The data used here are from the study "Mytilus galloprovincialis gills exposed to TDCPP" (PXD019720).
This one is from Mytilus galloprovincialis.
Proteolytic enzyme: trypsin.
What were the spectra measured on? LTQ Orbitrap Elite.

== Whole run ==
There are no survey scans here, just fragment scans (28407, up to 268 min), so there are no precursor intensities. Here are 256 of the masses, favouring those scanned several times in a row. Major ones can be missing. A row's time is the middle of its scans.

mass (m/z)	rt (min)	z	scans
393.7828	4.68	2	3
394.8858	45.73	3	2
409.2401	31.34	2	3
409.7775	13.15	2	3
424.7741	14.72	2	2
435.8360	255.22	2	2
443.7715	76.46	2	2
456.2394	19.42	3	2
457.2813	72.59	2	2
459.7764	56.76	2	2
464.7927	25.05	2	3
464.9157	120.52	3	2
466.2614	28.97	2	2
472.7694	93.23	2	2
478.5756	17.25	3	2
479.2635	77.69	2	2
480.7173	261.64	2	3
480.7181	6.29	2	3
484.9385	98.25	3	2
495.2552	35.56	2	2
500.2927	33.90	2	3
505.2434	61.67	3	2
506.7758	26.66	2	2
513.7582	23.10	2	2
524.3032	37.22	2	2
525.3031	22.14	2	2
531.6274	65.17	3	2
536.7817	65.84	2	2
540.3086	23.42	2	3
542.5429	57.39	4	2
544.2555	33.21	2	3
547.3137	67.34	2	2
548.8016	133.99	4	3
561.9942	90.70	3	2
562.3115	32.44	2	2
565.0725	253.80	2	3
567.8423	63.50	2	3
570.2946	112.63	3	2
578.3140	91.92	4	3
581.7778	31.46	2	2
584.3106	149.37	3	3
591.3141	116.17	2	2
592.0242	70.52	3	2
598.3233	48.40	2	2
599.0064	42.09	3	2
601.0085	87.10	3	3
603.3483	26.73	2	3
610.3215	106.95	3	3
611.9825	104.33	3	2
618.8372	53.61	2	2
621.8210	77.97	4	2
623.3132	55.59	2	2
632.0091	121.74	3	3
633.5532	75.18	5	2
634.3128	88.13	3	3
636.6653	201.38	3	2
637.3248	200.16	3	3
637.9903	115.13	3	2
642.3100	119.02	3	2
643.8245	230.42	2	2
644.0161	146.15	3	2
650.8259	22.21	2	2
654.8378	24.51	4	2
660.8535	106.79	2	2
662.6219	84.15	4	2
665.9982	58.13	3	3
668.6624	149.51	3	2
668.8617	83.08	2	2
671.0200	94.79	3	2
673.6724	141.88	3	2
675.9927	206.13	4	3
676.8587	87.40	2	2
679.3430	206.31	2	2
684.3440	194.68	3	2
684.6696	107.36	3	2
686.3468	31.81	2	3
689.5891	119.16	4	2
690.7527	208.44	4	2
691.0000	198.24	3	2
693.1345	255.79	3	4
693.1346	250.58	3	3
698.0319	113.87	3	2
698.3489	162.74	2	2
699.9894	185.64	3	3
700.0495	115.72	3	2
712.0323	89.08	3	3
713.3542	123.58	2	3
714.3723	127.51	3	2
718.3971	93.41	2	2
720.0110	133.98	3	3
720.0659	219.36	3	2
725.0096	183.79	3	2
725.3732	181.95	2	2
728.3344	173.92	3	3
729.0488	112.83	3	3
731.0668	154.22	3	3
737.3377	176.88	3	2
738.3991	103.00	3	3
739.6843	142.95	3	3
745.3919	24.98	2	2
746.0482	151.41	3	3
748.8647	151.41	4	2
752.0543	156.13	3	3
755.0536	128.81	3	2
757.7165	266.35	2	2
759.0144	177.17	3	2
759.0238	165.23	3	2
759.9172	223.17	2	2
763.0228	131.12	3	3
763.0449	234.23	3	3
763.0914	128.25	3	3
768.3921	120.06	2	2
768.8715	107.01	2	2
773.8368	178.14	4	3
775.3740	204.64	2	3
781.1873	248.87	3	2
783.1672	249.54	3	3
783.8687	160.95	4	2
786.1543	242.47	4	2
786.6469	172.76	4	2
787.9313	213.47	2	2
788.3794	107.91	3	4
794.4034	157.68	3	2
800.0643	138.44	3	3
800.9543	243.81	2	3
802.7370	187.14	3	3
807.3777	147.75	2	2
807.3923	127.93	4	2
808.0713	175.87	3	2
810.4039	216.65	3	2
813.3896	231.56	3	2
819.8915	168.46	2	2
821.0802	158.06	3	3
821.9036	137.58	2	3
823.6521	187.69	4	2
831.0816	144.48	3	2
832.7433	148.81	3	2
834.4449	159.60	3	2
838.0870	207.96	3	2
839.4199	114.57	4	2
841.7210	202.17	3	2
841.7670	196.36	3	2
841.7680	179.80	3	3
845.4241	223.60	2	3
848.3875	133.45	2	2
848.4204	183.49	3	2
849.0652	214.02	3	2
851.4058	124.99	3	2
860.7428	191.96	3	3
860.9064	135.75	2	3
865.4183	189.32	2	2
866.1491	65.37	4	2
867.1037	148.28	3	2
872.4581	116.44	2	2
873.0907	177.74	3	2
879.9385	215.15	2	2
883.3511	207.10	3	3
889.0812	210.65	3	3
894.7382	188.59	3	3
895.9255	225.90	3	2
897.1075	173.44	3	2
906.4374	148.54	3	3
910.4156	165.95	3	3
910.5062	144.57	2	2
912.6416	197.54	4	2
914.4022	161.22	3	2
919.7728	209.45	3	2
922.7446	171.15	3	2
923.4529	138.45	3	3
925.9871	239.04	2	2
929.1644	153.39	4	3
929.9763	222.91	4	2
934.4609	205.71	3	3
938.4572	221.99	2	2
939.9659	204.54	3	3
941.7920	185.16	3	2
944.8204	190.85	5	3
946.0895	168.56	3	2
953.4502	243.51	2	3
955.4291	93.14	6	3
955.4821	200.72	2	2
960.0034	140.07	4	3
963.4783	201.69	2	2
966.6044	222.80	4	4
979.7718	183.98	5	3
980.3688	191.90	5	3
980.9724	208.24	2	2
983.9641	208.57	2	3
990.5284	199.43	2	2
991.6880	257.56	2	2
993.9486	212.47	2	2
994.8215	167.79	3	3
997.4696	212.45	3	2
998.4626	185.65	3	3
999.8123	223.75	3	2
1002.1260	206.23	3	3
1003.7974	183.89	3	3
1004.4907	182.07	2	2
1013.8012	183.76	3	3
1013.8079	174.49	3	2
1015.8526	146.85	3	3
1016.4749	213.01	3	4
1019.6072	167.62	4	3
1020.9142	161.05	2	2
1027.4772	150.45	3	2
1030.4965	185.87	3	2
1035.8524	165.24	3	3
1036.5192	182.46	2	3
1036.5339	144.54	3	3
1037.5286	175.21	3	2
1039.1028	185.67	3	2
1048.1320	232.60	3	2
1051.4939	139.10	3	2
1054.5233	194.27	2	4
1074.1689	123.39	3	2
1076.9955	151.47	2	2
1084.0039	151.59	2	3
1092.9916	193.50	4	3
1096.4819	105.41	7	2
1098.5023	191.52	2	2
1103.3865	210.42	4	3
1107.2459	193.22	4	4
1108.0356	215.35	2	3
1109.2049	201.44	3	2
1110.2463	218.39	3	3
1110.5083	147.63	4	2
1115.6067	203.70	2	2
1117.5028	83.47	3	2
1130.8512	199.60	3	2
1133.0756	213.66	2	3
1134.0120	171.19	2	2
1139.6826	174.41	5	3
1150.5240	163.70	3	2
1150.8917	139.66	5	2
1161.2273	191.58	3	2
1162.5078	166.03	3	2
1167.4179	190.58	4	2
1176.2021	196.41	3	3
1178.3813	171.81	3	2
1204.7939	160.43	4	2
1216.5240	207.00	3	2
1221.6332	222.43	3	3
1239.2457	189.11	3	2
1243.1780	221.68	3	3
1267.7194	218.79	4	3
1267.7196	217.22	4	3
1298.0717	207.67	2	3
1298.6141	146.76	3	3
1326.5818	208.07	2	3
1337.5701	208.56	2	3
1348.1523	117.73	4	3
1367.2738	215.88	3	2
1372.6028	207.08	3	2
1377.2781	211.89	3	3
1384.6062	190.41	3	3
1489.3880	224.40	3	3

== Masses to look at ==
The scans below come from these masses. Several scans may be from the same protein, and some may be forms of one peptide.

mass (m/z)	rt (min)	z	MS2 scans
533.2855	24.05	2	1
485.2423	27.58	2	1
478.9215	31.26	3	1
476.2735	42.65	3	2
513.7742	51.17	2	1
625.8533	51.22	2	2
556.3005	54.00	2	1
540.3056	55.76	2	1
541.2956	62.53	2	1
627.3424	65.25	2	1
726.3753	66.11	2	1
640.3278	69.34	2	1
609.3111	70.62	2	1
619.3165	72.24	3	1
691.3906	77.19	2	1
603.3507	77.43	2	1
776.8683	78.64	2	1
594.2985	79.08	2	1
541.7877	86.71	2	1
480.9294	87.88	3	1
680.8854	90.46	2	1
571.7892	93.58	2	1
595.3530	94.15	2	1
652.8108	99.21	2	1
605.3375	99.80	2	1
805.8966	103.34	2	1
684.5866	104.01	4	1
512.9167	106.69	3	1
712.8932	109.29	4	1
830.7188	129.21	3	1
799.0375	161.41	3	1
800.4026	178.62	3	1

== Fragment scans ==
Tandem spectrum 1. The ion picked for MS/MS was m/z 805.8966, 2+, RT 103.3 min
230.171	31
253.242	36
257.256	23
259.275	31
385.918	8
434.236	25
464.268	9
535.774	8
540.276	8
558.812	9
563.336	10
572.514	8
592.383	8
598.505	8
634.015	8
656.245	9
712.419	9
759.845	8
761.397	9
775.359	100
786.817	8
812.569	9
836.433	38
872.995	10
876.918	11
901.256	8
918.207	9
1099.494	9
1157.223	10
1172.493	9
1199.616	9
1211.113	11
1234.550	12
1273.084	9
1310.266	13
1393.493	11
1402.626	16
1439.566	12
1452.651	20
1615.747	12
Peptide call: (+229.16)-FSVSADPEDATSR
Confidence in the match: probable, 90%
Labelled peaks:
230.171	31	intact tag
253.242	36	unassigned
257.256	23	unassigned
259.275	31	unassigned
385.918	8	unassigned
434.236	25	y4
464.268	9	b2
535.774	8	unassigned
540.276	8	unassigned
558.812	9	unassigned
563.336	10	b3
572.514	8	unassigned
592.383	8	unassigned
598.505	8	unassigned
634.015	8	unassigned
656.245	9	unassigned
712.419	9	unassigned
759.845	8	unassigned
761.397	9	unassigned
775.359	100	y7
786.817	8	unassigned
812.569	9	unassigned
836.433	38	b6
872.995	10	unassigned
876.918	11	unassigned
901.256	8	unassigned
918.207	9	unassigned
1099.494	9	unassigned
1157.223	10	unassigned
1172.493	9	unassigned
1199.616	9	unassigned
1211.113	11	unassigned
1234.550	12	y12
1273.084	9	unassigned
1310.266	13	unassigned
1393.493	11	unassigned
1402.626	16	unassigned
1439.566	12	unassigned
1452.651	20	unassigned
1615.747	12	unassigned

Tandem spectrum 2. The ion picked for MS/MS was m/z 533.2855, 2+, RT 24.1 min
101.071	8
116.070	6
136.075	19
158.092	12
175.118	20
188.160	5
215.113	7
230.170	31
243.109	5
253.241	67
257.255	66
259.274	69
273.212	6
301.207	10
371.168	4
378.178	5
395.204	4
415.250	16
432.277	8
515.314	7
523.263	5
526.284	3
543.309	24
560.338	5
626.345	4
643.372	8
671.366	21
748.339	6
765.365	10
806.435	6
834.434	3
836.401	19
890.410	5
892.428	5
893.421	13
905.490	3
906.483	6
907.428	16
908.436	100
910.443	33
Peptide call: (+229.16)-ANQQYGR
Confidence in the match: confident, 99%
Labelled peaks:
101.071	8	imm. Q
116.070	6	unassigned
136.075	19	imm. Y
158.092	12	y1-NH3
175.118	20	y1
188.160	5	unassigned
215.113	7	y2-NH3
230.170	31	intact tag
243.109	5	unassigned
253.241	67	unassigned
257.255	66	unassigned
259.274	69	unassigned
273.212	6	a1
301.207	10	b1
371.168	4	internal NQQ
378.178	5	y3-NH3
395.204	4	y3
415.250	16	b2
432.277	8	unassigned
515.314	7	a3
523.263	5	y4
526.284	3	b3-NH3
543.309	24	b3
560.338	5	unassigned
626.345	4	unassigned
643.372	8	a4
671.366	21	b4
748.339	6	y6-NH3
765.365	10	y6
806.435	6	a5
834.434	3	b5
836.401	19	unassigned
890.410	5	unassigned
892.428	5	unassigned
893.421	13	unassigned
905.490	3	unassigned
906.483	6	unassigned
907.428	16	unassigned
908.436	100	unassigned
910.443	33	unassigned

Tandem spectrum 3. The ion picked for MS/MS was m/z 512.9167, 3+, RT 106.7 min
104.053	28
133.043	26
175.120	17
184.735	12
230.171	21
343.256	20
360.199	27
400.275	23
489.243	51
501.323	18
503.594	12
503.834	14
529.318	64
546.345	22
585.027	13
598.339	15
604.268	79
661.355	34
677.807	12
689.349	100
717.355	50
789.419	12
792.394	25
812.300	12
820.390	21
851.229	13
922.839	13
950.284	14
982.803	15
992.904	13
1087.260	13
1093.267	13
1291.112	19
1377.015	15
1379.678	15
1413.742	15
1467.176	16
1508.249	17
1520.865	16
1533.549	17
Peptide call: (+229.16)-IGEC(+57.02)MLDEGQR
Confidence in the match: confident, 99%
Labelled peaks:
104.053	28	imm. M
133.043	26	imm. C(cam)
175.120	17	y1
184.735	12	unassigned
230.171	21	intact tag
343.256	20	b1
360.199	27	y3
400.275	23	b2
489.243	51	y4
501.323	18	a3
503.594	12	unassigned
503.834	14	unassigned
529.318	64	b3
546.345	22	unassigned
585.027	13	unassigned
598.339	15	unassigned
604.268	79	y5
661.355	34	a4
677.807	12	unassigned
689.349	100	b4
717.355	50	y6
789.419	12	unassigned
792.394	25	a5
812.300	12	unassigned
820.390	21	b5
851.229	13	unassigned
922.839	13	unassigned
950.284	14	unassigned
982.803	15	unassigned
992.904	13	unassigned
1087.260	13	unassigned
1093.267	13	unassigned
1291.112	19	unassigned
1377.015	15	unassigned
1379.678	15	unassigned
1413.742	15	unassigned
1467.176	16	unassigned
1508.249	17	unassigned
1520.865	16	unassigned
1533.549	17	unassigned

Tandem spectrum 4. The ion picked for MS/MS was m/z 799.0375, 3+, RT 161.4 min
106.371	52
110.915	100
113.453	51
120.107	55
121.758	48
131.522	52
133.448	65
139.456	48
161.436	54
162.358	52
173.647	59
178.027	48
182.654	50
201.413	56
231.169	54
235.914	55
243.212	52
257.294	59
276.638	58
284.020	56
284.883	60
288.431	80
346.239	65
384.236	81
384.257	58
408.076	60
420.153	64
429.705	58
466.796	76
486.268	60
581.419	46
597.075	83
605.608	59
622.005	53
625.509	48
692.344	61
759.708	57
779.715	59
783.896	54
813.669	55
Peptide call: unidentified

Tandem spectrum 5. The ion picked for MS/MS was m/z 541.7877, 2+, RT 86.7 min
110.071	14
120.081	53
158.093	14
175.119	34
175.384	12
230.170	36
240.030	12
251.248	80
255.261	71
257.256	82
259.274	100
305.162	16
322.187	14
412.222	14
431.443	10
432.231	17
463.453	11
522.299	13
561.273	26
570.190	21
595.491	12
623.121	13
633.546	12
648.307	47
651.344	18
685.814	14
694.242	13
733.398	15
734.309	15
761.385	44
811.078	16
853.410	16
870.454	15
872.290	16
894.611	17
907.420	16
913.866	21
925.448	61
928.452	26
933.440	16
Peptide call: (+229.16)-SDESLFR
Confidence in the match: likely, 65%
Labelled peaks:
110.071	14	unassigned
120.081	53	imm. F
158.093	14	y1-NH3
175.119	34	y1
175.384	12	unassigned
230.170	36	intact tag
240.030	12	unassigned
251.248	80	unassigned
255.261	71	unassigned
257.256	82	unassigned
259.274	100	unassigned
305.162	16	y2-NH3
322.187	14	y2
412.222	14	unassigned
431.443	10	unassigned
432.231	17	b2
463.453	11	unassigned
522.299	13	y4
561.273	26	b3
570.190	21	unassigned
595.491	12	unassigned
623.121	13	unassigned
633.546	12	unassigned
648.307	47	b4
651.344	18	y5
685.814	14	unassigned
694.242	13	unassigned
733.398	15	a5
734.309	15	unassigned
761.385	44	b5
811.078	16	unassigned
853.410	16	unassigned
870.454	15	unassigned
872.290	16	unassigned
894.611	17	unassigned
907.420	16	unassigned
913.866	21	unassigned
925.448	61	unassigned
928.452	26	unassigned
933.440	16	unassigned

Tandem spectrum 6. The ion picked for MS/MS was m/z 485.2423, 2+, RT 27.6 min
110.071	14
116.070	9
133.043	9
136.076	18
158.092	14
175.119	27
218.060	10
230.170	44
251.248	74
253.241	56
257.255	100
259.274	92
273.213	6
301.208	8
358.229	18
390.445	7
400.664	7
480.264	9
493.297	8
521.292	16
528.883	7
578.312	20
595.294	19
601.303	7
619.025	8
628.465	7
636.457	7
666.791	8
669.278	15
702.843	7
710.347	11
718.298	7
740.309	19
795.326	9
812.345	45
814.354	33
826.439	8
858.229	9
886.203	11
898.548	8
Peptide call: (+229.16)-AGYGC(+57.02)GR
Confidence in the match: probable, 95%
Labelled peaks:
110.071	14	unassigned
116.070	9	unassigned
133.043	9	imm. C(cam)
136.076	18	imm. Y
158.092	14	y1-NH3
175.119	27	y1
218.060	10	unassigned
230.170	44	intact tag
251.248	74	unassigned
253.241	56	unassigned
257.255	100	unassigned
259.274	92	unassigned
273.213	6	a1
301.208	8	b1
358.229	18	b2
390.445	7	unassigned
400.664	7	unassigned
480.264	9	unassigned
493.297	8	a3
521.292	16	b3
528.883	7	unassigned
578.312	20	b4
595.294	19	unassigned
601.303	7	unassigned
619.025	8	unassigned
628.465	7	unassigned
636.457	7	unassigned
666.791	8	unassigned
669.278	15	y6
702.843	7	unassigned
710.347	11	unassigned
718.298	7	unassigned
740.309	19	unassigned
795.326	9	unassigned
812.345	45	unassigned
814.354	33	unassigned
826.439	8	unassigned
858.229	9	unassigned
886.203	11	unassigned
898.548	8	unassigned

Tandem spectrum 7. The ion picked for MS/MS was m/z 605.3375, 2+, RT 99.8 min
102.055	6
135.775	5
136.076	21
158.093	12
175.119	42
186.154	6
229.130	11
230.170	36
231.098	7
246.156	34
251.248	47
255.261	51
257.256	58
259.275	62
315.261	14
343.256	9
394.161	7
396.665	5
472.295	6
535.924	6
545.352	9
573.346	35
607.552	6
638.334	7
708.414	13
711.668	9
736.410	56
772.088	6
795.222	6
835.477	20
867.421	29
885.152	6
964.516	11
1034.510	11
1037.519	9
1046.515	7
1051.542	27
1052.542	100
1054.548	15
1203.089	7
Peptide call: (+229.16)-LTEYVEAR
Confidence in the match: confident, 98%
Labelled peaks:
102.055	6	imm. E
135.775	5	unassigned
136.076	21	imm. Y
158.093	12	y1-NH3
175.119	42	y1
186.154	6	unassigned
229.130	11	y2-NH3
230.170	36	intact tag
231.098	7	unassigned
246.156	34	y2
251.248	47	unassigned
255.261	51	unassigned
257.256	58	unassigned
259.275	62	unassigned
315.261	14	a1
343.256	9	b1
394.161	7	internal TEY
396.665	5	unassigned
472.295	6	unassigned
535.924	6	unassigned
545.352	9	a3
573.346	35	b3
607.552	6	unassigned
638.334	7	unassigned
708.414	13	a4
711.668	9	unassigned
736.410	56	b4
772.088	6	unassigned
795.222	6	unassigned
835.477	20	b5
867.421	29	y7
885.152	6	unassigned
964.516	11	b6
1034.510	11	unassigned
1037.519	9	unassigned
1046.515	7	unassigned
1051.542	27	unassigned
1052.542	100	unassigned
1054.548	15	unassigned
1203.089	7	unassigned

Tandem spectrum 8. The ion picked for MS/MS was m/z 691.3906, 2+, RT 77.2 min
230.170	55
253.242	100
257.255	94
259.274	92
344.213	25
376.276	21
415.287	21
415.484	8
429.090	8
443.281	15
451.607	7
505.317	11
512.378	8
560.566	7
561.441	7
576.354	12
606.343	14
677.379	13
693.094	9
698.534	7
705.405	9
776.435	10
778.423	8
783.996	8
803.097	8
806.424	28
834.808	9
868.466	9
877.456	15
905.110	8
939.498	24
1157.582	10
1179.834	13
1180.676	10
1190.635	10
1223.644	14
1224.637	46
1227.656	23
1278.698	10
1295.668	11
Peptide call: (+229.16)-NVYAEAEK(+229.16)
Confidence in the match: confident, 99%
Labelled peaks:
230.170	55	intact tag
253.242	100	unassigned
257.255	94	unassigned
259.274	92	unassigned
344.213	25	b1
376.276	21	y1
415.287	21	a2
415.484	8	unassigned
429.090	8	unassigned
443.281	15	b2
451.607	7	unassigned
505.317	11	y2
512.378	8	unassigned
560.566	7	unassigned
561.441	7	unassigned
576.354	12	y3
606.343	14	b3
677.379	13	b4
693.094	9	unassigned
698.534	7	unassigned
705.405	9	y4
776.435	10	y5
778.423	8	a5
783.996	8	unassigned
803.097	8	unassigned
806.424	28	b5
834.808	9	unassigned
868.466	9	unassigned
877.456	15	b6
905.110	8	unassigned
939.498	24	y6
1157.582	10	unassigned
1179.834	13	unassigned
1180.676	10	unassigned
1190.635	10	unassigned
1223.644	14	unassigned
1224.637	46	unassigned
1227.656	23	unassigned
1278.698	10	unassigned
1295.668	11	unassigned

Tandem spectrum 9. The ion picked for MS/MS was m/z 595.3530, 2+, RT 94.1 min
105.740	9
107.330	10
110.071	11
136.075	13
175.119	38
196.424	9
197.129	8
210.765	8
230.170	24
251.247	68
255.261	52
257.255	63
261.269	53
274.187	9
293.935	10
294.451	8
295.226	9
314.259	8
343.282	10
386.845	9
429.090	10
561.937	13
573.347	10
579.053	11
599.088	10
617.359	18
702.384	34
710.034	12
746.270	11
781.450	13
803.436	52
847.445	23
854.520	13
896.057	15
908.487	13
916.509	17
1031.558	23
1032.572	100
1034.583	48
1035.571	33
Peptide call: (+229.16)-LTEETIVR
Confidence in the match: confident, 99%
Labelled peaks:
105.740	9	unassigned
107.330	10	unassigned
110.071	11	unassigned
136.075	13	unassigned
175.119	38	y1
196.424	9	unassigned
197.129	8	unassigned
210.765	8	unassigned
230.170	24	intact tag
251.247	68	unassigned
255.261	52	unassigned
257.255	63	unassigned
261.269	53	unassigned
274.187	9	y2
293.935	10	unassigned
294.451	8	unassigned
295.226	9	unassigned
314.259	8	unassigned
343.282	10	unassigned
386.845	9	unassigned
429.090	10	unassigned
561.937	13	unassigned
573.347	10	b3
579.053	11	unassigned
599.088	10	unassigned
617.359	18	y5
702.384	34	b4
710.034	12	unassigned
746.270	11	unassigned
781.450	13	unassigned
803.436	52	b5
847.445	23	y7
854.520	13	unassigned
896.057	15	unassigned
908.487	13	unassigned
916.509	17	b6
1031.558	23	unassigned
1032.572	100	unassigned
1034.583	48	unassigned
1035.571	33	unassigned

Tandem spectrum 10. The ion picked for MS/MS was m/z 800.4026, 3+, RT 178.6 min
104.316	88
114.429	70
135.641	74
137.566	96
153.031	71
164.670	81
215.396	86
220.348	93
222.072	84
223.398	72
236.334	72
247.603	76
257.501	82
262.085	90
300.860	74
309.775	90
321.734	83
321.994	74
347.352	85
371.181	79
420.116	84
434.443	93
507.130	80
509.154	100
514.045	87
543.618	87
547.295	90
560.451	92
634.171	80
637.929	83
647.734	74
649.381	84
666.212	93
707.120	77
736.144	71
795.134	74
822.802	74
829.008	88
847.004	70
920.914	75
Peptide call: no peptide assigned

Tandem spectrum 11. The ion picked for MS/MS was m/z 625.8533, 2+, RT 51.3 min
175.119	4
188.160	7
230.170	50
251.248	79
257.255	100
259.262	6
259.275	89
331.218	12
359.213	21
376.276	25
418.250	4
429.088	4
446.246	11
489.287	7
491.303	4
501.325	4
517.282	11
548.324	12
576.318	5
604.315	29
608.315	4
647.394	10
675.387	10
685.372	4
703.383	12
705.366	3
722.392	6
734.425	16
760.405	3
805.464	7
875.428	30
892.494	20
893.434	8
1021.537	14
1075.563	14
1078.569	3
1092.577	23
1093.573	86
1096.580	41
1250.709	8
Peptide call: (+229.16)-ESASVGDK(+229.16)
Confidence in the match: confident, 99%
Labelled peaks:
175.119	4	unassigned
188.160	7	unassigned
230.170	50	intact tag
251.248	79	unassigned
257.255	100	unassigned
259.262	6	unassigned
259.275	89	unassigned
331.218	12	a1
359.213	21	b1
376.276	25	y1
418.250	4	a2
429.088	4	unassigned
446.246	11	b2
489.287	7	a3
491.303	4	y2
501.325	4	unassigned
517.282	11	b3
548.324	12	y3
576.318	5	a4
604.315	29	b4
608.315	4	unassigned
647.394	10	y4
675.387	10	a5
685.372	4	b5-H2O
703.383	12	b5
705.366	3	unassigned
722.392	6	unassigned
734.425	16	y5
760.405	3	b6
805.464	7	y6
875.428	30	b7
892.494	20	y7
893.434	8	unassigned
1021.537	14	unassigned
1075.563	14	unassigned
1078.569	3	unassigned
1092.577	23	unassigned
1093.573	86	unassigned
1096.580	41	unassigned
1250.709	8	unassigned

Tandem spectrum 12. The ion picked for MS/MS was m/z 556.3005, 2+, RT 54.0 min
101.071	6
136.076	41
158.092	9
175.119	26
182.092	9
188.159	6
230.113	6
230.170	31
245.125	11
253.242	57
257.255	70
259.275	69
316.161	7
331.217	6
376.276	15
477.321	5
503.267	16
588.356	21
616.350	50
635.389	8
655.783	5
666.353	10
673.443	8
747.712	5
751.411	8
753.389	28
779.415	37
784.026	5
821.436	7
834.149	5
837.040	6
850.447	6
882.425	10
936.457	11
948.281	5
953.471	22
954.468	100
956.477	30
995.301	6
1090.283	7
Peptide call: (+229.16)-ESGLYASR
Confidence in the match: confident, 98%
Labelled peaks:
101.071	6	unassigned
136.076	41	imm. Y
158.092	9	y1-NH3
175.119	26	y1
182.092	9	unassigned
188.159	6	unassigned
230.113	6	unassigned
230.170	31	intact tag
245.125	11	y2-NH3
253.242	57	unassigned
257.255	70	unassigned
259.275	69	unassigned
316.161	7	y3-NH3
331.217	6	a1
376.276	15	unassigned
477.321	5	unassigned
503.267	16	b3
588.356	21	a4
616.350	50	b4
635.389	8	unassigned
655.783	5	unassigned
666.353	10	y6
673.443	8	unassigned
747.712	5	unassigned
751.411	8	unassigned
753.389	28	y7
779.415	37	b5
784.026	5	unassigned
821.436	7	unassigned
834.149	5	unassigned
837.040	6	unassigned
850.447	6	b6
882.425	10	unassigned
936.457	11	unassigned
948.281	5	unassigned
953.471	22	unassigned
954.468	100	unassigned
956.477	30	unassigned
995.301	6	unassigned
1090.283	7	unassigned

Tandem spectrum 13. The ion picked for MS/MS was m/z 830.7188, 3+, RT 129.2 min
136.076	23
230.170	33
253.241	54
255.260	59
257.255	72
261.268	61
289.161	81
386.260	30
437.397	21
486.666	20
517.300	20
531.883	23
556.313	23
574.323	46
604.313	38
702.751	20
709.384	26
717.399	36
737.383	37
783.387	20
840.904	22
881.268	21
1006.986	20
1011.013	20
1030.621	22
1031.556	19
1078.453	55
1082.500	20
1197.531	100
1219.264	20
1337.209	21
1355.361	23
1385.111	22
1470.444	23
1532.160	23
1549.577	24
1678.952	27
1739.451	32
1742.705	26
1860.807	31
Peptide call: (+229.16)-GVMGYTEDDVVSEDFRGDNR
Confidence in the match: probable, 90%
Labelled peaks:
136.076	23	imm. Y
230.170	33	intact tag
253.241	54	unassigned
255.260	59	unassigned
257.255	72	unassigned
261.268	61	unassigned
289.161	81	y2
386.260	30	b2
437.397	21	unassigned
486.666	20	unassigned
517.300	20	b3
531.883	23	unassigned
556.313	23	b4-H2O
574.323	46	b4
604.313	38	unassigned
702.751	20	unassigned
709.384	26	unassigned
717.399	36	unassigned
737.383	37	b5
783.387	20	unassigned
840.904	22	unassigned
881.268	21	unassigned
1006.986	20	unassigned
1011.013	20	unassigned
1030.621	22	unassigned
1031.556	19	unassigned
1078.453	55	y9-NH3
1082.500	20	b8
1197.531	100	b9
1219.264	20	unassigned
1337.209	21	unassigned
1355.361	23	unassigned
1385.111	22	unassigned
1470.444	23	unassigned
1532.160	23	unassigned
1549.577	24	unassigned
1678.952	27	unassigned
1739.451	32	unassigned
1742.705	26	unassigned
1860.807	31	unassigned

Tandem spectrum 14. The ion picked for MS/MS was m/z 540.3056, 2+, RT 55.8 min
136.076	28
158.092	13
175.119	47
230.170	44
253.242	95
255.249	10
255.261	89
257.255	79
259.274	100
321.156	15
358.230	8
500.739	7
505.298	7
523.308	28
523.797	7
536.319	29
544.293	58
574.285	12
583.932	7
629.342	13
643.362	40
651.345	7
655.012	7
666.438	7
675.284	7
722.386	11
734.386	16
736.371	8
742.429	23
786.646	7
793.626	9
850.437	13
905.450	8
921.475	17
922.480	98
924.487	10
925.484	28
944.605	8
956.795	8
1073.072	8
Peptide call: (+229.16)-QADVVYR
Confidence in the match: probable, 95%
Labelled peaks:
136.076	28	imm. Y
158.092	13	y1-NH3
175.119	47	y1
230.170	44	intact tag
253.242	95	unassigned
255.249	10	unassigned
255.261	89	unassigned
257.255	79	unassigned
259.274	100	unassigned
321.156	15	y2-NH3
358.230	8	b1
500.739	7	unassigned
505.298	7	unassigned
523.308	28	unassigned
523.797	7	unassigned
536.319	29	y4
544.293	58	b3
574.285	12	unassigned
583.932	7	unassigned
629.342	13	unassigned
643.362	40	b4
651.345	7	y5
655.012	7	unassigned
666.438	7	unassigned
675.284	7	unassigned
722.386	11	y6
734.386	16	unassigned
736.371	8	unassigned
742.429	23	b5
786.646	7	unassigned
793.626	9	unassigned
850.437	13	unassigned
905.450	8	unassigned
921.475	17	unassigned
922.480	98	unassigned
924.487	10	unassigned
925.484	28	unassigned
944.605	8	unassigned
956.795	8	unassigned
1073.072	8	unassigned

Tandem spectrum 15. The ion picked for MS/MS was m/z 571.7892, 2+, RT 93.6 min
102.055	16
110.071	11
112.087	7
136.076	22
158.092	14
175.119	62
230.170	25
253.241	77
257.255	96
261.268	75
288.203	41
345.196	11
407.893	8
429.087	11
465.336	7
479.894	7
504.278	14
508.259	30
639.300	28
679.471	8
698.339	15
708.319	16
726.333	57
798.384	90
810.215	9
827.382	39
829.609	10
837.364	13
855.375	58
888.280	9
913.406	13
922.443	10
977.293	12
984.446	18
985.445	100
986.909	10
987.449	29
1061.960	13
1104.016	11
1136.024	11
Peptide call: (+229.16)-DYMSEIR
Confidence in the match: probable, 90%
Labelled peaks:
102.055	16	imm. E
110.071	11	unassigned
112.087	7	imm. R-NH3
136.076	22	imm. Y
158.092	14	y1-NH3
175.119	62	y1
230.170	25	intact tag
253.241	77	unassigned
257.255	96	unassigned
261.268	75	unassigned
288.203	41	y2
345.196	11	b1
407.893	8	unassigned
429.087	11	unassigned
465.336	7	unassigned
479.894	7	unassigned
504.278	14	y4
508.259	30	b2
639.300	28	b3
679.471	8	unassigned
698.339	15	a4
708.319	16	b4-H2O
726.333	57	b4
798.384	90	y6
810.215	9	unassigned
827.382	39	a5
829.609	10	unassigned
837.364	13	b5-H2O
855.375	58	b5
888.280	9	unassigned
913.406	13	unassigned
922.443	10	unassigned
977.293	12	unassigned
984.446	18	unassigned
985.445	100	unassigned
986.909	10	unassigned
987.449	29	unassigned
1061.960	13	unassigned
1104.016	11	unassigned
1136.024	11	unassigned

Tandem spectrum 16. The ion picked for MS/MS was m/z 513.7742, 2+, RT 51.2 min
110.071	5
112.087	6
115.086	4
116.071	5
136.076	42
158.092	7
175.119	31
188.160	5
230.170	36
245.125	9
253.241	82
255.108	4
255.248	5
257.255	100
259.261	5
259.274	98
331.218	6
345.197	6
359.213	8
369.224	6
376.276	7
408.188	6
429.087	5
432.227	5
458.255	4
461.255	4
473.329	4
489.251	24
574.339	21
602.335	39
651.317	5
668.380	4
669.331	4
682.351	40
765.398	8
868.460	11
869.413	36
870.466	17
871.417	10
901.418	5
Peptide call: (+229.16)-DSGLYSR
Confidence in the match: probable, 85%
Labelled peaks:
110.071	5	unassigned
112.087	6	imm. R-NH3
115.086	4	unassigned
116.071	5	unassigned
136.076	42	imm. Y
158.092	7	y1-NH3
175.119	31	y1
188.160	5	unassigned
230.170	36	intact tag
245.125	9	y2-NH3
253.241	82	unassigned
255.108	4	unassigned
255.248	5	unassigned
257.255	100	unassigned
259.261	5	unassigned
259.274	98	unassigned
331.218	6	unassigned
345.197	6	b1
359.213	8	unassigned
369.224	6	unassigned
376.276	7	unassigned
408.188	6	y3-NH3
429.087	5	unassigned
432.227	5	b2
458.255	4	unassigned
461.255	4	a3
473.329	4	unassigned
489.251	24	b3
574.339	21	a4
602.335	39	b4
651.317	5	unassigned
668.380	4	unassigned
669.331	4	unassigned
682.351	40	y6
765.398	8	b5
868.460	11	unassigned
869.413	36	unassigned
870.466	17	unassigned
871.417	10	unassigned
901.418	5	unassigned

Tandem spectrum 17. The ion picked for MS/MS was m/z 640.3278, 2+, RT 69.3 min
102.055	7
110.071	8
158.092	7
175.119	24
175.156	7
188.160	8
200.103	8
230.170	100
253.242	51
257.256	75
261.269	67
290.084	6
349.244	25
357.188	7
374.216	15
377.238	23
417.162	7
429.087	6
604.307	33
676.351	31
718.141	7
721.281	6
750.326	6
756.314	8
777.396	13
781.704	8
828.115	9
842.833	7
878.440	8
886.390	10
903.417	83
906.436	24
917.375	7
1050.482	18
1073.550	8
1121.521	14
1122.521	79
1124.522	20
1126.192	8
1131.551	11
Peptide call: (+229.16)-FPSDTEAQR
Confidence in the match: confident, 98%
Labelled peaks:
102.055	7	imm. E
110.071	8	unassigned
158.092	7	y1-NH3
175.119	24	y1
175.156	7	unassigned
188.160	8	unassigned
200.103	8	unassigned
230.170	100	intact tag
253.242	51	unassigned
257.256	75	unassigned
261.269	67	unassigned
290.084	6	unassigned
349.244	25	a1
357.188	7	y3-NH3
374.216	15	y3
377.238	23	b1
417.162	7	internal DTEA
429.087	6	unassigned
604.307	33	y5
676.351	31	b4
718.141	7	unassigned
721.281	6	unassigned
750.326	6	unassigned
756.314	8	unassigned
777.396	13	b5
781.704	8	unassigned
828.115	9	unassigned
842.833	7	unassigned
878.440	8	a6
886.390	10	y8-NH3
903.417	83	y8
906.436	24	b6
917.375	7	unassigned
1050.482	18	unassigned
1073.550	8	unassigned
1121.521	14	unassigned
1122.521	79	unassigned
1124.522	20	unassigned
1126.192	8	unassigned
1131.551	11	unassigned

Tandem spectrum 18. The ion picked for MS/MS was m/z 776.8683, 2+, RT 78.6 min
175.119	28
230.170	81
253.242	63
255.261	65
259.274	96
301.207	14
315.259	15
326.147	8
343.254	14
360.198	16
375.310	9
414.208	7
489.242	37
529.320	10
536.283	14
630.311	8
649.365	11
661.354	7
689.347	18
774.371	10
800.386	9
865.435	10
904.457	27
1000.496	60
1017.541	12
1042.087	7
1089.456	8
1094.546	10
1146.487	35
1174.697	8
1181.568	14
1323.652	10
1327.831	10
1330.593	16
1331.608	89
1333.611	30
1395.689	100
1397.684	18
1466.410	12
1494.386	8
Against scan 3, this peptide measures about 15.99 Da heavier. Shared peaks include that scan's b1, b3, b4, y1, y3 and y4.
Peptide call: (+229.16)-IGEC(+57.02)M(+15.99)LDEGQR
Confidence in the match: probable, 90%
Labelled peaks:
175.119	28	y1
230.170	81	intact tag
253.242	63	unassigned
255.261	65	unassigned
259.274	96	unassigned
301.207	14	unassigned
315.259	15	a1
326.147	8	unassigned
343.254	14	b1
360.198	16	y3
375.310	9	unassigned
414.208	7	unassigned
489.242	37	y4
529.320	10	b3
536.283	14	unassigned
630.311	8	unassigned
649.365	11	unassigned
661.354	7	a4
689.347	18	b4
774.371	10	unassigned
800.386	9	y7-CH4SO
865.435	10	unassigned
904.457	27	unassigned
1000.496	60	b7-CH4SO
1017.541	12	unassigned
1042.087	7	unassigned
1089.456	8	y9-CH4SO
1094.546	10	unassigned
1146.487	35	y10-CH4SO
1174.697	8	unassigned
1181.568	14	unassigned
1323.652	10	unassigned
1327.831	10	unassigned
1330.593	16	unassigned
1331.608	89	unassigned
1333.611	30	unassigned
1395.689	100	unassigned
1397.684	18	unassigned
1466.410	12	unassigned
1494.386	8	unassigned

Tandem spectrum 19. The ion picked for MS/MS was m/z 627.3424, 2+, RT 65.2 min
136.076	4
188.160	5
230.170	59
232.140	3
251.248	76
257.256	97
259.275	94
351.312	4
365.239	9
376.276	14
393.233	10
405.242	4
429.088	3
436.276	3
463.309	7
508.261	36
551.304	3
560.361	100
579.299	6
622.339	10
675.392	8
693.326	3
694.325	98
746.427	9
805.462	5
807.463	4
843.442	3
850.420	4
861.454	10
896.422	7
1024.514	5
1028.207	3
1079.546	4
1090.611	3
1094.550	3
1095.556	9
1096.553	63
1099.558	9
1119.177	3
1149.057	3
Peptide call: (+229.16)-YDADPSK(+229.16)
Confidence in the match: confident, 99%
Labelled peaks:
136.076	4	imm. Y
188.160	5	unassigned
230.170	59	intact tag
232.140	3	unassigned
251.248	76	unassigned
257.256	97	unassigned
259.275	94	unassigned
351.312	4	unassigned
365.239	9	a1
376.276	14	y1
393.233	10	b1
405.242	4	unassigned
429.088	3	unassigned
436.276	3	unassigned
463.309	7	y2
508.261	36	b2
551.304	3	a3
560.361	100	y3
579.299	6	b3
622.339	10	unassigned
675.392	8	y4
693.326	3	unassigned
694.325	98	b4
746.427	9	y5
805.462	5	unassigned
807.463	4	unassigned
843.442	3	y6-H2O
850.420	4	unassigned
861.454	10	y6
896.422	7	unassigned
1024.514	5	unassigned
1028.207	3	unassigned
1079.546	4	unassigned
1090.611	3	unassigned
1094.550	3	unassigned
1095.556	9	unassigned
1096.553	63	unassigned
1099.558	9	unassigned
1119.177	3	unassigned
1149.057	3	unassigned

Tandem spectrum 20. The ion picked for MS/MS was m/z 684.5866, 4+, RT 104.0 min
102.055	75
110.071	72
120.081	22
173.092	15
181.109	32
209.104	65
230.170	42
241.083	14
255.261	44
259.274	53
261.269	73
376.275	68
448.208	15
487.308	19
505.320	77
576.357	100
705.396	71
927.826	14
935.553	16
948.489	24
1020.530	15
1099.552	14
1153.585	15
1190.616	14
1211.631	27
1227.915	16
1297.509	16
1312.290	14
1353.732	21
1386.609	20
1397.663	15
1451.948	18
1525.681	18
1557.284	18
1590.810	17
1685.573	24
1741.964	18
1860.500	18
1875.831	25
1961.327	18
Peptide call: HAGIEMAK(+229.16)EEFGEEGGEEAEK(+229.16)
Confidence in the match: probable, 90%
Labelled peaks:
102.055	75	imm. E
110.071	72	imm. H
120.081	22	imm. F
173.092	15	unassigned
181.109	32	a2
209.104	65	b2
230.170	42	intact tag
241.083	14	unassigned
255.261	44	unassigned
259.274	53	unassigned
261.269	73	unassigned
376.275	68	y1
448.208	15	unassigned
487.308	19	y2-H2O
505.320	77	y2
576.357	100	y3
705.396	71	y4
927.826	14	unassigned
935.553	16	unassigned
948.489	24	y7
1020.530	15	unassigned
1099.552	14	unassigned
1153.585	15	unassigned
1190.616	14	unassigned
1211.631	27	unassigned
1227.915	16	unassigned
1297.509	16	unassigned
1312.290	14	unassigned
1353.732	21	unassigned
1386.609	20	unassigned
1397.663	15	unassigned
1451.948	18	unassigned
1525.681	18	unassigned
1557.284	18	unassigned
1590.810	17	unassigned
1685.573	24	unassigned
1741.964	18	unassigned
1860.500	18	unassigned
1875.831	25	unassigned
1961.327	18	unassigned

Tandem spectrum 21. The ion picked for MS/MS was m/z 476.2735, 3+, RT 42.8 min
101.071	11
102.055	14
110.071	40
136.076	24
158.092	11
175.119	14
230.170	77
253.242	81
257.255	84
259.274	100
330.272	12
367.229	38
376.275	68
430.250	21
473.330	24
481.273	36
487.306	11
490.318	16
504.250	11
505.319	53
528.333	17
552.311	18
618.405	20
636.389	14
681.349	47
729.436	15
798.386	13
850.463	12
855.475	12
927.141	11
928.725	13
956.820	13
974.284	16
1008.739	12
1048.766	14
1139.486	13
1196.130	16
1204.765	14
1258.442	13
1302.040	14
Peptide call: (+229.16)-HNAEQLEK(+229.16)
Confidence in the match: confident, 99%
Labelled peaks:
101.071	11	imm. Q
102.055	14	imm. E
110.071	40	imm. H
136.076	24	unassigned
158.092	11	unassigned
175.119	14	unassigned
230.170	77	intact tag
253.242	81	unassigned
257.255	84	unassigned
259.274	100	unassigned
330.272	12	unassigned
367.229	38	b1
376.275	68	y1
430.250	21	unassigned
473.330	24	unassigned
481.273	36	b2
487.306	11	y2-H2O
490.318	16	unassigned
504.250	11	unassigned
505.319	53	y2
528.333	17	unassigned
552.311	18	b3
618.405	20	y3
636.389	14	unassigned
681.349	47	b4
729.436	15	y4-NH3
798.386	13	unassigned
850.463	12	unassigned
855.475	12	unassigned
927.141	11	unassigned
928.725	13	unassigned
956.820	13	unassigned
974.284	16	unassigned
1008.739	12	unassigned
1048.766	14	unassigned
1139.486	13	unassigned
1196.130	16	unassigned
1204.765	14	unassigned
1258.442	13	unassigned
1302.040	14	unassigned

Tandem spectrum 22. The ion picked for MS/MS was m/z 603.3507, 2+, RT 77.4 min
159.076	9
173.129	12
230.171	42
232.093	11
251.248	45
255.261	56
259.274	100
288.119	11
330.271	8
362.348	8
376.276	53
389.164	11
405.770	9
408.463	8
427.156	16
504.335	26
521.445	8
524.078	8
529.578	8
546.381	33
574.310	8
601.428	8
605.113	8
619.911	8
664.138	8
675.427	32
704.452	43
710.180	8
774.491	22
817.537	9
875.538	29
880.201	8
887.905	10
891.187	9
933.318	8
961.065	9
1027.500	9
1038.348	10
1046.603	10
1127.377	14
Peptide call: TGETISIQK(+229.16)
Confidence in the match: confident, 99%
Labelled peaks:
159.076	9	b2
173.129	12	unassigned
230.171	42	intact tag
232.093	11	unassigned
251.248	45	unassigned
255.261	56	unassigned
259.274	100	unassigned
288.119	11	b3
330.271	8	unassigned
362.348	8	unassigned
376.276	53	y1
389.164	11	b4
405.770	9	unassigned
408.463	8	unassigned
427.156	16	unassigned
504.335	26	y2
521.445	8	unassigned
524.078	8	unassigned
529.578	8	unassigned
546.381	33	unassigned
574.310	8	unassigned
601.428	8	unassigned
605.113	8	unassigned
619.911	8	unassigned
664.138	8	unassigned
675.427	32	unassigned
704.452	43	y4
710.180	8	unassigned
774.491	22	unassigned
817.537	9	y5
875.538	29	unassigned
880.201	8	unassigned
887.905	10	unassigned
891.187	9	unassigned
933.318	8	unassigned
961.065	9	unassigned
1027.500	9	unassigned
1038.348	10	unassigned
1046.603	10	unassigned
1127.377	14	unassigned

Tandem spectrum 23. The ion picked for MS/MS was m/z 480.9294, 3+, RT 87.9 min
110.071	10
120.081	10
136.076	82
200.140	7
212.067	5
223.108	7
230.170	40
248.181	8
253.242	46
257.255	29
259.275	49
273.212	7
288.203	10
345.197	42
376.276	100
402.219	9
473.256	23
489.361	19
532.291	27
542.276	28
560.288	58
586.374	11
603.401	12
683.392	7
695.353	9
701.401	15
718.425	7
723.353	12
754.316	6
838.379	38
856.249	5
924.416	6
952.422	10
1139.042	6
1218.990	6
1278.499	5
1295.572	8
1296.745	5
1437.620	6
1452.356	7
Peptide call: (+229.16)-N(+0.98)GASYDNIK(+229.16)
Confidence in the match: confident, 99%
Labelled peaks:
110.071	10	unassigned
120.081	10	unassigned
136.076	82	imm. Y
200.140	7	unassigned
212.067	5	unassigned
223.108	7	unassigned
230.170	40	intact tag
248.181	8	unassigned
253.242	46	unassigned
257.255	29	unassigned
259.275	49	unassigned
273.212	7	unassigned
288.203	10	unassigned
345.197	42	b1
376.276	100	y1
402.219	9	b2
473.256	23	b3
489.361	19	y2
532.291	27	a4
542.276	28	b4-H2O
560.288	58	b4
586.374	11	y3-NH3
603.401	12	y3
683.392	7	unassigned
695.353	9	a5
701.401	15	y4-NH3
718.425	7	y4
723.353	12	b5
754.316	6	unassigned
838.379	38	b6
856.249	5	unassigned
924.416	6	unassigned
952.422	10	b7
1139.042	6	unassigned
1218.990	6	unassigned
1278.499	5	unassigned
1295.572	8	unassigned
1296.745	5	unassigned
1437.620	6	unassigned
1452.356	7	unassigned

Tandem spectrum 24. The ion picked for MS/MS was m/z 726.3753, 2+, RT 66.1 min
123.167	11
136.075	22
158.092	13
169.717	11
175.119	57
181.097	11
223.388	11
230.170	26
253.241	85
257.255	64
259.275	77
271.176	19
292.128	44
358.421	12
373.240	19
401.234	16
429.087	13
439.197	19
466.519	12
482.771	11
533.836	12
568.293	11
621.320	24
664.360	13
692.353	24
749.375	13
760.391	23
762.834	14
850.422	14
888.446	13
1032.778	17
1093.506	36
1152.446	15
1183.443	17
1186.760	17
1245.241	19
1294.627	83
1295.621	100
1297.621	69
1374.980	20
Peptide call: (+229.16)-GNYGAGETNALR
Confidence in the match: probable, 95%
Labelled peaks:
123.167	11	unassigned
136.075	22	imm. Y
158.092	13	y1-NH3
169.717	11	unassigned
175.119	57	y1
181.097	11	unassigned
223.388	11	unassigned
230.170	26	intact tag
253.241	85	unassigned
257.255	64	unassigned
259.275	77	unassigned
271.176	19	y2-NH3
292.128	44	internal YGA
358.421	12	unassigned
373.240	19	a2
401.234	16	b2
429.087	13	unassigned
439.197	19	unassigned
466.519	12	unassigned
482.771	11	unassigned
533.836	12	unassigned
568.293	11	unassigned
621.320	24	b4
664.360	13	a5
692.353	24	b5
749.375	13	b6
760.391	23	y7
762.834	14	unassigned
850.422	14	unassigned
888.446	13	y9
1032.778	17	unassigned
1093.506	36	b9
1152.446	15	unassigned
1183.443	17	unassigned
1186.760	17	unassigned
1245.241	19	unassigned
1294.627	83	unassigned
1295.621	100	unassigned
1297.621	69	unassigned
1374.980	20	unassigned

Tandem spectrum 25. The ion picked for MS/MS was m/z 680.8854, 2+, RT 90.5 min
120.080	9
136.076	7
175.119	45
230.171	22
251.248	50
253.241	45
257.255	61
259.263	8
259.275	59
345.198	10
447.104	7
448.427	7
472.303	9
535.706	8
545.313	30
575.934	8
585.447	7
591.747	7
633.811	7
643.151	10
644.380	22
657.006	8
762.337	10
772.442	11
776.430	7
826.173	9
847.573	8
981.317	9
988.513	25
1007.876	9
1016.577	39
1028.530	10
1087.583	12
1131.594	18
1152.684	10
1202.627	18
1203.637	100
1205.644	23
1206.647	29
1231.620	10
Peptide call: (+229.16)-DSLVQSEVVR
Confidence in the match: confident, 99%
Labelled peaks:
120.080	9	unassigned
136.076	7	unassigned
175.119	45	y1
230.171	22	intact tag
251.248	50	unassigned
253.241	45	unassigned
257.255	61	unassigned
259.263	8	unassigned
259.275	59	unassigned
345.198	10	b1
447.104	7	unassigned
448.427	7	unassigned
472.303	9	unassigned
535.706	8	unassigned
545.313	30	b3
575.934	8	unassigned
585.447	7	unassigned
591.747	7	unassigned
633.811	7	unassigned
643.151	10	unassigned
644.380	22	b4
657.006	8	unassigned
762.337	10	unassigned
772.442	11	b5
776.430	7	unassigned
826.173	9	unassigned
847.573	8	unassigned
981.317	9	unassigned
988.513	25	b7
1007.876	9	unassigned
1016.577	39	y9
1028.530	10	unassigned
1087.583	12	b8
1131.594	18	unassigned
1152.684	10	unassigned
1202.627	18	unassigned
1203.637	100	unassigned
1205.644	23	unassigned
1206.647	29	unassigned
1231.620	10	unassigned

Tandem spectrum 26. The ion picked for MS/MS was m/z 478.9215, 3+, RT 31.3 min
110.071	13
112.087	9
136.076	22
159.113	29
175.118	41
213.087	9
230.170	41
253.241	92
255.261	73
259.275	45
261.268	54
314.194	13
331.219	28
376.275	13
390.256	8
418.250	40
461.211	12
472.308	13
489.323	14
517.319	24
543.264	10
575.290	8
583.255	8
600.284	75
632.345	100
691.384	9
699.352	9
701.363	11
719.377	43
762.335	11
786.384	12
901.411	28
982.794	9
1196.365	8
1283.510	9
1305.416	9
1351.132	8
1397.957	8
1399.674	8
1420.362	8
Peptide call: (+229.16)-TSVDSVGNDRR
Confidence in the match: confident, 99%
Labelled peaks:
110.071	13	unassigned
112.087	9	imm. R-NH3
136.076	22	unassigned
159.113	29	unassigned
175.118	41	y1
213.087	9	unassigned
230.170	41	intact tag
253.241	92	unassigned
255.261	73	unassigned
259.275	45	unassigned
261.268	54	unassigned
314.194	13	y2-NH3
331.219	28	b1
376.275	13	unassigned
390.256	8	a2
418.250	40	b2
461.211	12	unassigned
472.308	13	unassigned
489.323	14	a3
517.319	24	b3
543.264	10	y4-NH3
575.290	8	unassigned
583.255	8	unassigned
600.284	75	y5-NH3
632.345	100	b4
691.384	9	a5
699.352	9	y6-NH3
701.363	11	b5-H2O
719.377	43	b5
762.335	11	unassigned
786.384	12	y7-NH3
901.411	28	y8-NH3
982.794	9	unassigned
1196.365	8	unassigned
1283.510	9	unassigned
1305.416	9	unassigned
1351.132	8	unassigned
1397.957	8	unassigned
1399.674	8	unassigned
1420.362	8	unassigned

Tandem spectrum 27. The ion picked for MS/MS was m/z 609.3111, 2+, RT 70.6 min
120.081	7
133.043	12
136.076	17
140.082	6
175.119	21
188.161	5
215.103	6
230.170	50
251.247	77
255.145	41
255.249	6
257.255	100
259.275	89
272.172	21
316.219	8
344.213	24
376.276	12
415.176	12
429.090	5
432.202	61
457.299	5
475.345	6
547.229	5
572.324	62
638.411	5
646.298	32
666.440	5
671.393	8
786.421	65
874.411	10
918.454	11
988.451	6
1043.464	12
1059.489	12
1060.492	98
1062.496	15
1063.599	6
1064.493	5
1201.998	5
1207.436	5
Peptide call: (+229.16)-NLDVDC(+57.02)PR
Confidence in the match: confident, 99%
Labelled peaks:
120.081	7	unassigned
133.043	12	imm. C(cam)
136.076	17	unassigned
140.082	6	unassigned
175.119	21	y1
188.161	5	unassigned
215.103	6	unassigned
230.170	50	intact tag
251.247	77	unassigned
255.145	41	y2-NH3
255.249	6	unassigned
257.255	100	unassigned
259.275	89	unassigned
272.172	21	y2
316.219	8	a1
344.213	24	b1
376.276	12	unassigned
415.176	12	y3-NH3
429.090	5	unassigned
432.202	61	y3
457.299	5	b2
475.345	6	unassigned
547.229	5	y4
572.324	62	b3
638.411	5	unassigned
646.298	32	y5
666.440	5	unassigned
671.393	8	b4
786.421	65	b5
874.411	10	y7
918.454	11	unassigned
988.451	6	unassigned
1043.464	12	unassigned
1059.489	12	unassigned
1060.492	98	unassigned
1062.496	15	unassigned
1063.599	6	unassigned
1064.493	5	unassigned
1201.998	5	unassigned
1207.436	5	unassigned

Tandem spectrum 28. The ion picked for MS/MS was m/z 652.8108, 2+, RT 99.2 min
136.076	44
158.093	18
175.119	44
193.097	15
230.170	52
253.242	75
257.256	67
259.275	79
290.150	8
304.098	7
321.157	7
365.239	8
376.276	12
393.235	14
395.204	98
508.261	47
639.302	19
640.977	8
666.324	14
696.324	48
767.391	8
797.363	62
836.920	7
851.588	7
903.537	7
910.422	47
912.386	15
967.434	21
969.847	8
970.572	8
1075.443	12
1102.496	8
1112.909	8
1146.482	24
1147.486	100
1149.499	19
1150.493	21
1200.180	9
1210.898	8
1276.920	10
Peptide call: (+229.16)-YDMGVDGYR
Confidence in the match: confident, 99%
Labelled peaks:
136.076	44	imm. Y
158.093	18	y1-NH3
175.119	44	y1
193.097	15	unassigned
230.170	52	intact tag
253.242	75	unassigned
257.256	67	unassigned
259.275	79	unassigned
290.150	8	unassigned
304.098	7	internal DMG
321.157	7	y2-NH3
365.239	8	a1
376.276	12	unassigned
393.235	14	b1
395.204	98	y3
508.261	47	b2
639.302	19	b3
640.977	8	unassigned
666.324	14	y6
696.324	48	b4
767.391	8	unassigned
797.363	62	y7
836.920	7	unassigned
851.588	7	unassigned
903.537	7	unassigned
910.422	47	b6
912.386	15	y8
967.434	21	b7
969.847	8	unassigned
970.572	8	unassigned
1075.443	12	unassigned
1102.496	8	unassigned
1112.909	8	unassigned
1146.482	24	unassigned
1147.486	100	unassigned
1149.499	19	unassigned
1150.493	21	unassigned
1200.180	9	unassigned
1210.898	8	unassigned
1276.920	10	unassigned

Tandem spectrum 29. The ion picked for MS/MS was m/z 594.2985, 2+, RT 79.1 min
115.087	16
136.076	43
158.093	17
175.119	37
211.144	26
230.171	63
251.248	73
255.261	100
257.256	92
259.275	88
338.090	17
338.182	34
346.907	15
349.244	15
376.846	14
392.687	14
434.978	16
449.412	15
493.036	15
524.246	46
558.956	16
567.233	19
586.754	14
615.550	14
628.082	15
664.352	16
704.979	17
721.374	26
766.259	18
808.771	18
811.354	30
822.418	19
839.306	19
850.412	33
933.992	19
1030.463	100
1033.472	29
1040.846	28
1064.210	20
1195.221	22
Peptide call: (+229.16)-FTADGEYR
Confidence in the match: likely, 75%
Labelled peaks:
115.087	16	unassigned
136.076	43	imm. Y
158.093	17	y1-NH3
175.119	37	y1
211.144	26	unassigned
230.171	63	intact tag
251.248	73	unassigned
255.261	100	unassigned
257.256	92	unassigned
259.275	88	unassigned
338.090	17	unassigned
338.182	34	y2
346.907	15	unassigned
349.244	15	a1
376.846	14	unassigned
392.687	14	unassigned
434.978	16	unassigned
449.412	15	unassigned
493.036	15	unassigned
524.246	46	y4
558.956	16	unassigned
567.233	19	unassigned
586.754	14	unassigned
615.550	14	unassigned
628.082	15	unassigned
664.352	16	b4
704.979	17	unassigned
721.374	26	b5
766.259	18	unassigned
808.771	18	unassigned
811.354	30	y7
822.418	19	a6
839.306	19	unassigned
850.412	33	b6
933.992	19	unassigned
1030.463	100	unassigned
1033.472	29	unassigned
1040.846	28	unassigned
1064.210	20	unassigned
1195.221	22	unassigned

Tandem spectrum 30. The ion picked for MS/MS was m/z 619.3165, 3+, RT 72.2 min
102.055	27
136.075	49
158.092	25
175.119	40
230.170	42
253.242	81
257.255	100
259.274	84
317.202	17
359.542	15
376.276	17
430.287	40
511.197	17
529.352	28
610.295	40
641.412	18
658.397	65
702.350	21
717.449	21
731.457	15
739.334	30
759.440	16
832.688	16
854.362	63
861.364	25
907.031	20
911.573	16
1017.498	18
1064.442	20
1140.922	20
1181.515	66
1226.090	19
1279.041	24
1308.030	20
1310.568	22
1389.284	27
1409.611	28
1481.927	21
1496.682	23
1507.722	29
Peptide call: (+229.16)-SIVETSRDEASNYR
Confidence in the match: confident, 99%
Labelled peaks:
102.055	27	imm. E
136.075	49	imm. Y
158.092	25	y1-NH3
175.119	40	y1
230.170	42	intact tag
253.242	81	unassigned
257.255	100	unassigned
259.274	84	unassigned
317.202	17	b1
359.542	15	unassigned
376.276	17	unassigned
430.287	40	b2
511.197	17	unassigned
529.352	28	b3
610.295	40	y5
641.412	18	unassigned
658.397	65	b4
702.350	21	unassigned
717.449	21	unassigned
731.457	15	unassigned
739.334	30	y6
759.440	16	b5
832.688	16	unassigned
854.362	63	y7
861.364	25	unassigned
907.031	20	unassigned
911.573	16	unassigned
1017.498	18	unassigned
1064.442	20	unassigned
1140.922	20	unassigned
1181.515	66	y10-NH3
1226.090	19	unassigned
1279.041	24	unassigned
1308.030	20	unassigned
1310.568	22	y11-NH3
1389.284	27	unassigned
1409.611	28	unassigned
1481.927	21	unassigned
1496.682	23	unassigned
1507.722	29	unassigned

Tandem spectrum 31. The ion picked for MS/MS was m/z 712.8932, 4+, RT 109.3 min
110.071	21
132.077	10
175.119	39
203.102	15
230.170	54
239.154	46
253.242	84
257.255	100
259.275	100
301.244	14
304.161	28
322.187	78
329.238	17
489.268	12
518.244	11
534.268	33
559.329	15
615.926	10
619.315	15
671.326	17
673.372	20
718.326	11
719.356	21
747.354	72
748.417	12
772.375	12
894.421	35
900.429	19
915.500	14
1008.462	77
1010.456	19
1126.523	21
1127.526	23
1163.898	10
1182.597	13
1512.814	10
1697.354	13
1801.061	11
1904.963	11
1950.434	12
Peptide call: (+229.16)-VTENLENDEK(+229.16)K(+229.16)ELSVEER
Confidence in the match: probable, 90%
Labelled peaks:
110.071	21	unassigned
132.077	10	unassigned
175.119	39	y1
203.102	15	unassigned
230.170	54	intact tag
239.154	46	unassigned
253.242	84	unassigned
257.255	100	unassigned
259.275	100	unassigned
301.244	14	a1
304.161	28	y2
322.187	78	unassigned
329.238	17	b1
489.268	12	unassigned
518.244	11	unassigned
534.268	33	unassigned
559.329	15	b3
615.926	10	unassigned
619.315	15	unassigned
671.326	17	unassigned
673.372	20	b4
718.326	11	unassigned
719.356	21	unassigned
747.354	72	unassigned
748.417	12	unassigned
772.375	12	unassigned
894.421	35	unassigned
900.429	19	unassigned
915.500	14	b6
1008.462	77	unassigned
1010.456	19	unassigned
1126.523	21	unassigned
1127.526	23	unassigned
1163.898	10	unassigned
1182.597	13	unassigned
1512.814	10	unassigned
1697.354	13	unassigned
1801.061	11	unassigned
1904.963	11	unassigned
1950.434	12	unassigned

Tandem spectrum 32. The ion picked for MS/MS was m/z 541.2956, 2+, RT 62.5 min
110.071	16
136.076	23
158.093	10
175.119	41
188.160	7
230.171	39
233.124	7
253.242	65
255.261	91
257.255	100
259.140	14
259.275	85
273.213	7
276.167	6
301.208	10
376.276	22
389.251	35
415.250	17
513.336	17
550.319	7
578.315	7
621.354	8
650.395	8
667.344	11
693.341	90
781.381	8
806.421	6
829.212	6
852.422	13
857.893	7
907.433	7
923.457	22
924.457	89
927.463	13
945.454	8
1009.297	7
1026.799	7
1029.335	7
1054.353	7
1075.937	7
Peptide call: (+229.16)-ANYDITR
Confidence in the match: probable, 90%
Labelled peaks:
110.071	16	unassigned
136.076	23	imm. Y
158.093	10	y1-NH3
175.119	41	y1
188.160	7	unassigned
230.171	39	intact tag
233.124	7	unassigned
253.242	65	unassigned
255.261	91	unassigned
257.255	100	unassigned
259.140	14	y2-NH3
259.275	85	unassigned
273.213	7	a1
276.167	6	y2
301.208	10	b1
376.276	22	unassigned
389.251	35	y3
415.250	17	b2
513.336	17	unassigned
550.319	7	a3
578.315	7	b3
621.354	8	unassigned
650.395	8	unassigned
667.344	11	y5
693.341	90	b4
781.381	8	y6
806.421	6	b5
829.212	6	unassigned
852.422	13	unassigned
857.893	7	unassigned
907.433	7	unassigned
923.457	22	unassigned
924.457	89	unassigned
927.463	13	unassigned
945.454	8	unassigned
1009.297	7	unassigned
1026.799	7	unassigned
1029.335	7	unassigned
1054.353	7	unassigned
1075.937	7	unassigned

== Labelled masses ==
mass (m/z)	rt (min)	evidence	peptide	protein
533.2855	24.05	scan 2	(+229.16)-ANQQYGR	Tripeptidyl-peptidase 2 (A0A8B6H8W7)
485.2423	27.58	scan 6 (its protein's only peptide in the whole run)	(+229.16)-AGYGC(+57.02)GR	Metalloendopeptidase (A0A8B6DBF4) (rests on one peptide)
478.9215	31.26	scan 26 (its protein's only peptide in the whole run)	(+229.16)-TSVDSVGNDRR	Uncharacterized protein (A0A8B6DMB9) (rests on one peptide)
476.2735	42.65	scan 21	(+229.16)-HNAEQLEK(+229.16)	Clathrin light chain (A0A8B6DB95)
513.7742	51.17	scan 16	(+229.16)-DSGLYSR	Uncharacterized protein (A0A8B6D086)
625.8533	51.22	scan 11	(+229.16)-ESASVGDK(+229.16)	Actin-related protein 3 (A0A8B6HDJ4)
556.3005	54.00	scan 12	(+229.16)-ESGLYASR	Uncharacterized protein (A0A8B6D086)
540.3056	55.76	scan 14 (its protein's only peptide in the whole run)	(+229.16)-QADVVYR	LIM domain-binding protein 3 (A0A8B6FH76) (rests on one peptide)
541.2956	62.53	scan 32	(+229.16)-ANYDITR	Uncharacterized protein (A0A8B6D086)
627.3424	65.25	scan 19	(+229.16)-YDADPSK(+229.16)	Actin-related protein 3 (A0A8B6HDJ4)
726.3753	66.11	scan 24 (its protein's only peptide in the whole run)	(+229.16)-GNYGAGETNALR	Uncharacterized protein (A0A8B6F4R0) (rests on one peptide)
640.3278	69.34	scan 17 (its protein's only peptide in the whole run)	(+229.16)-FPSDTEAQR	Uncharacterized protein (A0A8B6DTP8) (rests on one peptide)
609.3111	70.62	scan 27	(+229.16)-NLDVDC(+57.02)PR	glutamine--fructose-6-phosphate transaminase (isomerizing) (A0A8B6EZL0)
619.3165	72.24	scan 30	(+229.16)-SIVETSRDEASNYR	Proteasome subunit alpha type (A0A8B6CYK1)
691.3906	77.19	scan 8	(+229.16)-NVYAEAEK(+229.16)	Proteasome subunit alpha type (A0A8B6CYK1)
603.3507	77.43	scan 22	TGETISIQK(+229.16)	Dystonin (A0A8B6GZS7)
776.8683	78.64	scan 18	(+229.16)-IGEC(+57.02)M(+15.99)LDEGQR	Uncharacterized protein (A0A8B6CU91)
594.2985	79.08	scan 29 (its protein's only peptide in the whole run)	(+229.16)-FTADGEYR (uncertain)	MACPF domain-containing protein (A0A8B6GXS6), if the peptide is right (rests on one peptide)
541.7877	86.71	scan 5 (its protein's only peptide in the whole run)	(+229.16)-SDESLFR (uncertain)	Bifunctional polynucleotide phosphatase/kinase (A0A8B6GZQ1), if the peptide is right (rests on one peptide)
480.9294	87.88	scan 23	(+229.16)-N(+0.98)GASYDNIK(+229.16)	Glyceraldehyde-3-phosphate dehydrogenase (A0A8B6DZ81)
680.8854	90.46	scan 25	(+229.16)-DSLVQSEVVR	Dystonin (A0A8B6GZS7)
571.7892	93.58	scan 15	(+229.16)-DYMSEIR	glutamine--fructose-6-phosphate transaminase (isomerizing) (A0A8B6EZL0)
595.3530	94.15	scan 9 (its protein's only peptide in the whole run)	(+229.16)-LTEETIVR	Oxysterol-binding protein-related protein 5/8 (A0A8B6GM08) (rests on one peptide)
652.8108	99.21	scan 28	(+229.16)-YDMGVDGYR	Y-box-binding protein 1 (A0A8B6CIF3)
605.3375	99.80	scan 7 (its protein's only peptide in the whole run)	(+229.16)-LTEYVEAR	Uncharacterized protein (A0A8B6G8X2) (rests on one peptide)
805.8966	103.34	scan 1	(+229.16)-FSVSADPEDATSR	Sperm flagellar protein 2 (A0A8B6BM01)
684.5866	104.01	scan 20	HAGIEMAK(+229.16)EEFGEEGGEEAEK(+229.16)	Uncharacterized protein (A0A8B6CU91)
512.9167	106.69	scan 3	(+229.16)-IGEC(+57.02)MLDEGQR	Uncharacterized protein (A0A8B6CU91)
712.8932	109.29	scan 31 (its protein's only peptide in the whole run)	(+229.16)-VTENLENDEK(+229.16)K(+229.16)ELSVEER	14-3-3 protein epsilon (A0A8B6CCD5) (rests on one peptide)
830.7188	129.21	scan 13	(+229.16)-GVMGYTEDDVVSEDFRGDNR	Glyceraldehyde-3-phosphate dehydrogenase (A0A8B6DZ81)
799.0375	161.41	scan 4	unknown	-
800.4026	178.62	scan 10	unknown	-

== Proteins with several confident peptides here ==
- Scans 3, 18 and 20: 2 peptides of Uncharacterized protein (MGAL_10B083169, A0A8B6CU91). These scans cover residues 76-96 and 109-119 of its 242 residues.
- Scans 8 and 30: 2 peptides of Proteasome subunit alpha type (MGAL_10B021000, A0A8B6CYK1). These scans cover residues 87-100 and 231-238 of its 255 residues.
- Scans 11 and 19: 2 peptides of Actin-related protein 3 (MGAL_10B075823, A0A8B6HDJ4). These scans cover residues 46-53 and 252-258 of its 425 residues.
- Scans 12, 16 and 32: 3 peptides of Uncharacterized protein (MGAL_10B021508, A0A8B6D086). These scans cover residues 57-64, 123-129 and 138-144 of its 280 residues.
- Scans 13 and 23: 2 peptides of Glyceraldehyde-3-phosphate dehydrogenase (MGAL_10B004219, A0A8B6DZ81). These scans cover residues 249-257 and 270-289 of its 335 residues.
- Scans 15 and 27: 2 peptides of glutamine--fructose-6-phosphate transaminase (isomerizing) (MGAL_10B021185, A0A8B6EZL0). These scans cover residues 207-213 and 514-521 of its 530 residues.
- Scans 22 and 25: 2 peptides of Dystonin (MGAL_10B065686, A0A8B6GZS7). These scans cover residues 270-279 and 2231-2239 of its 4918 residues.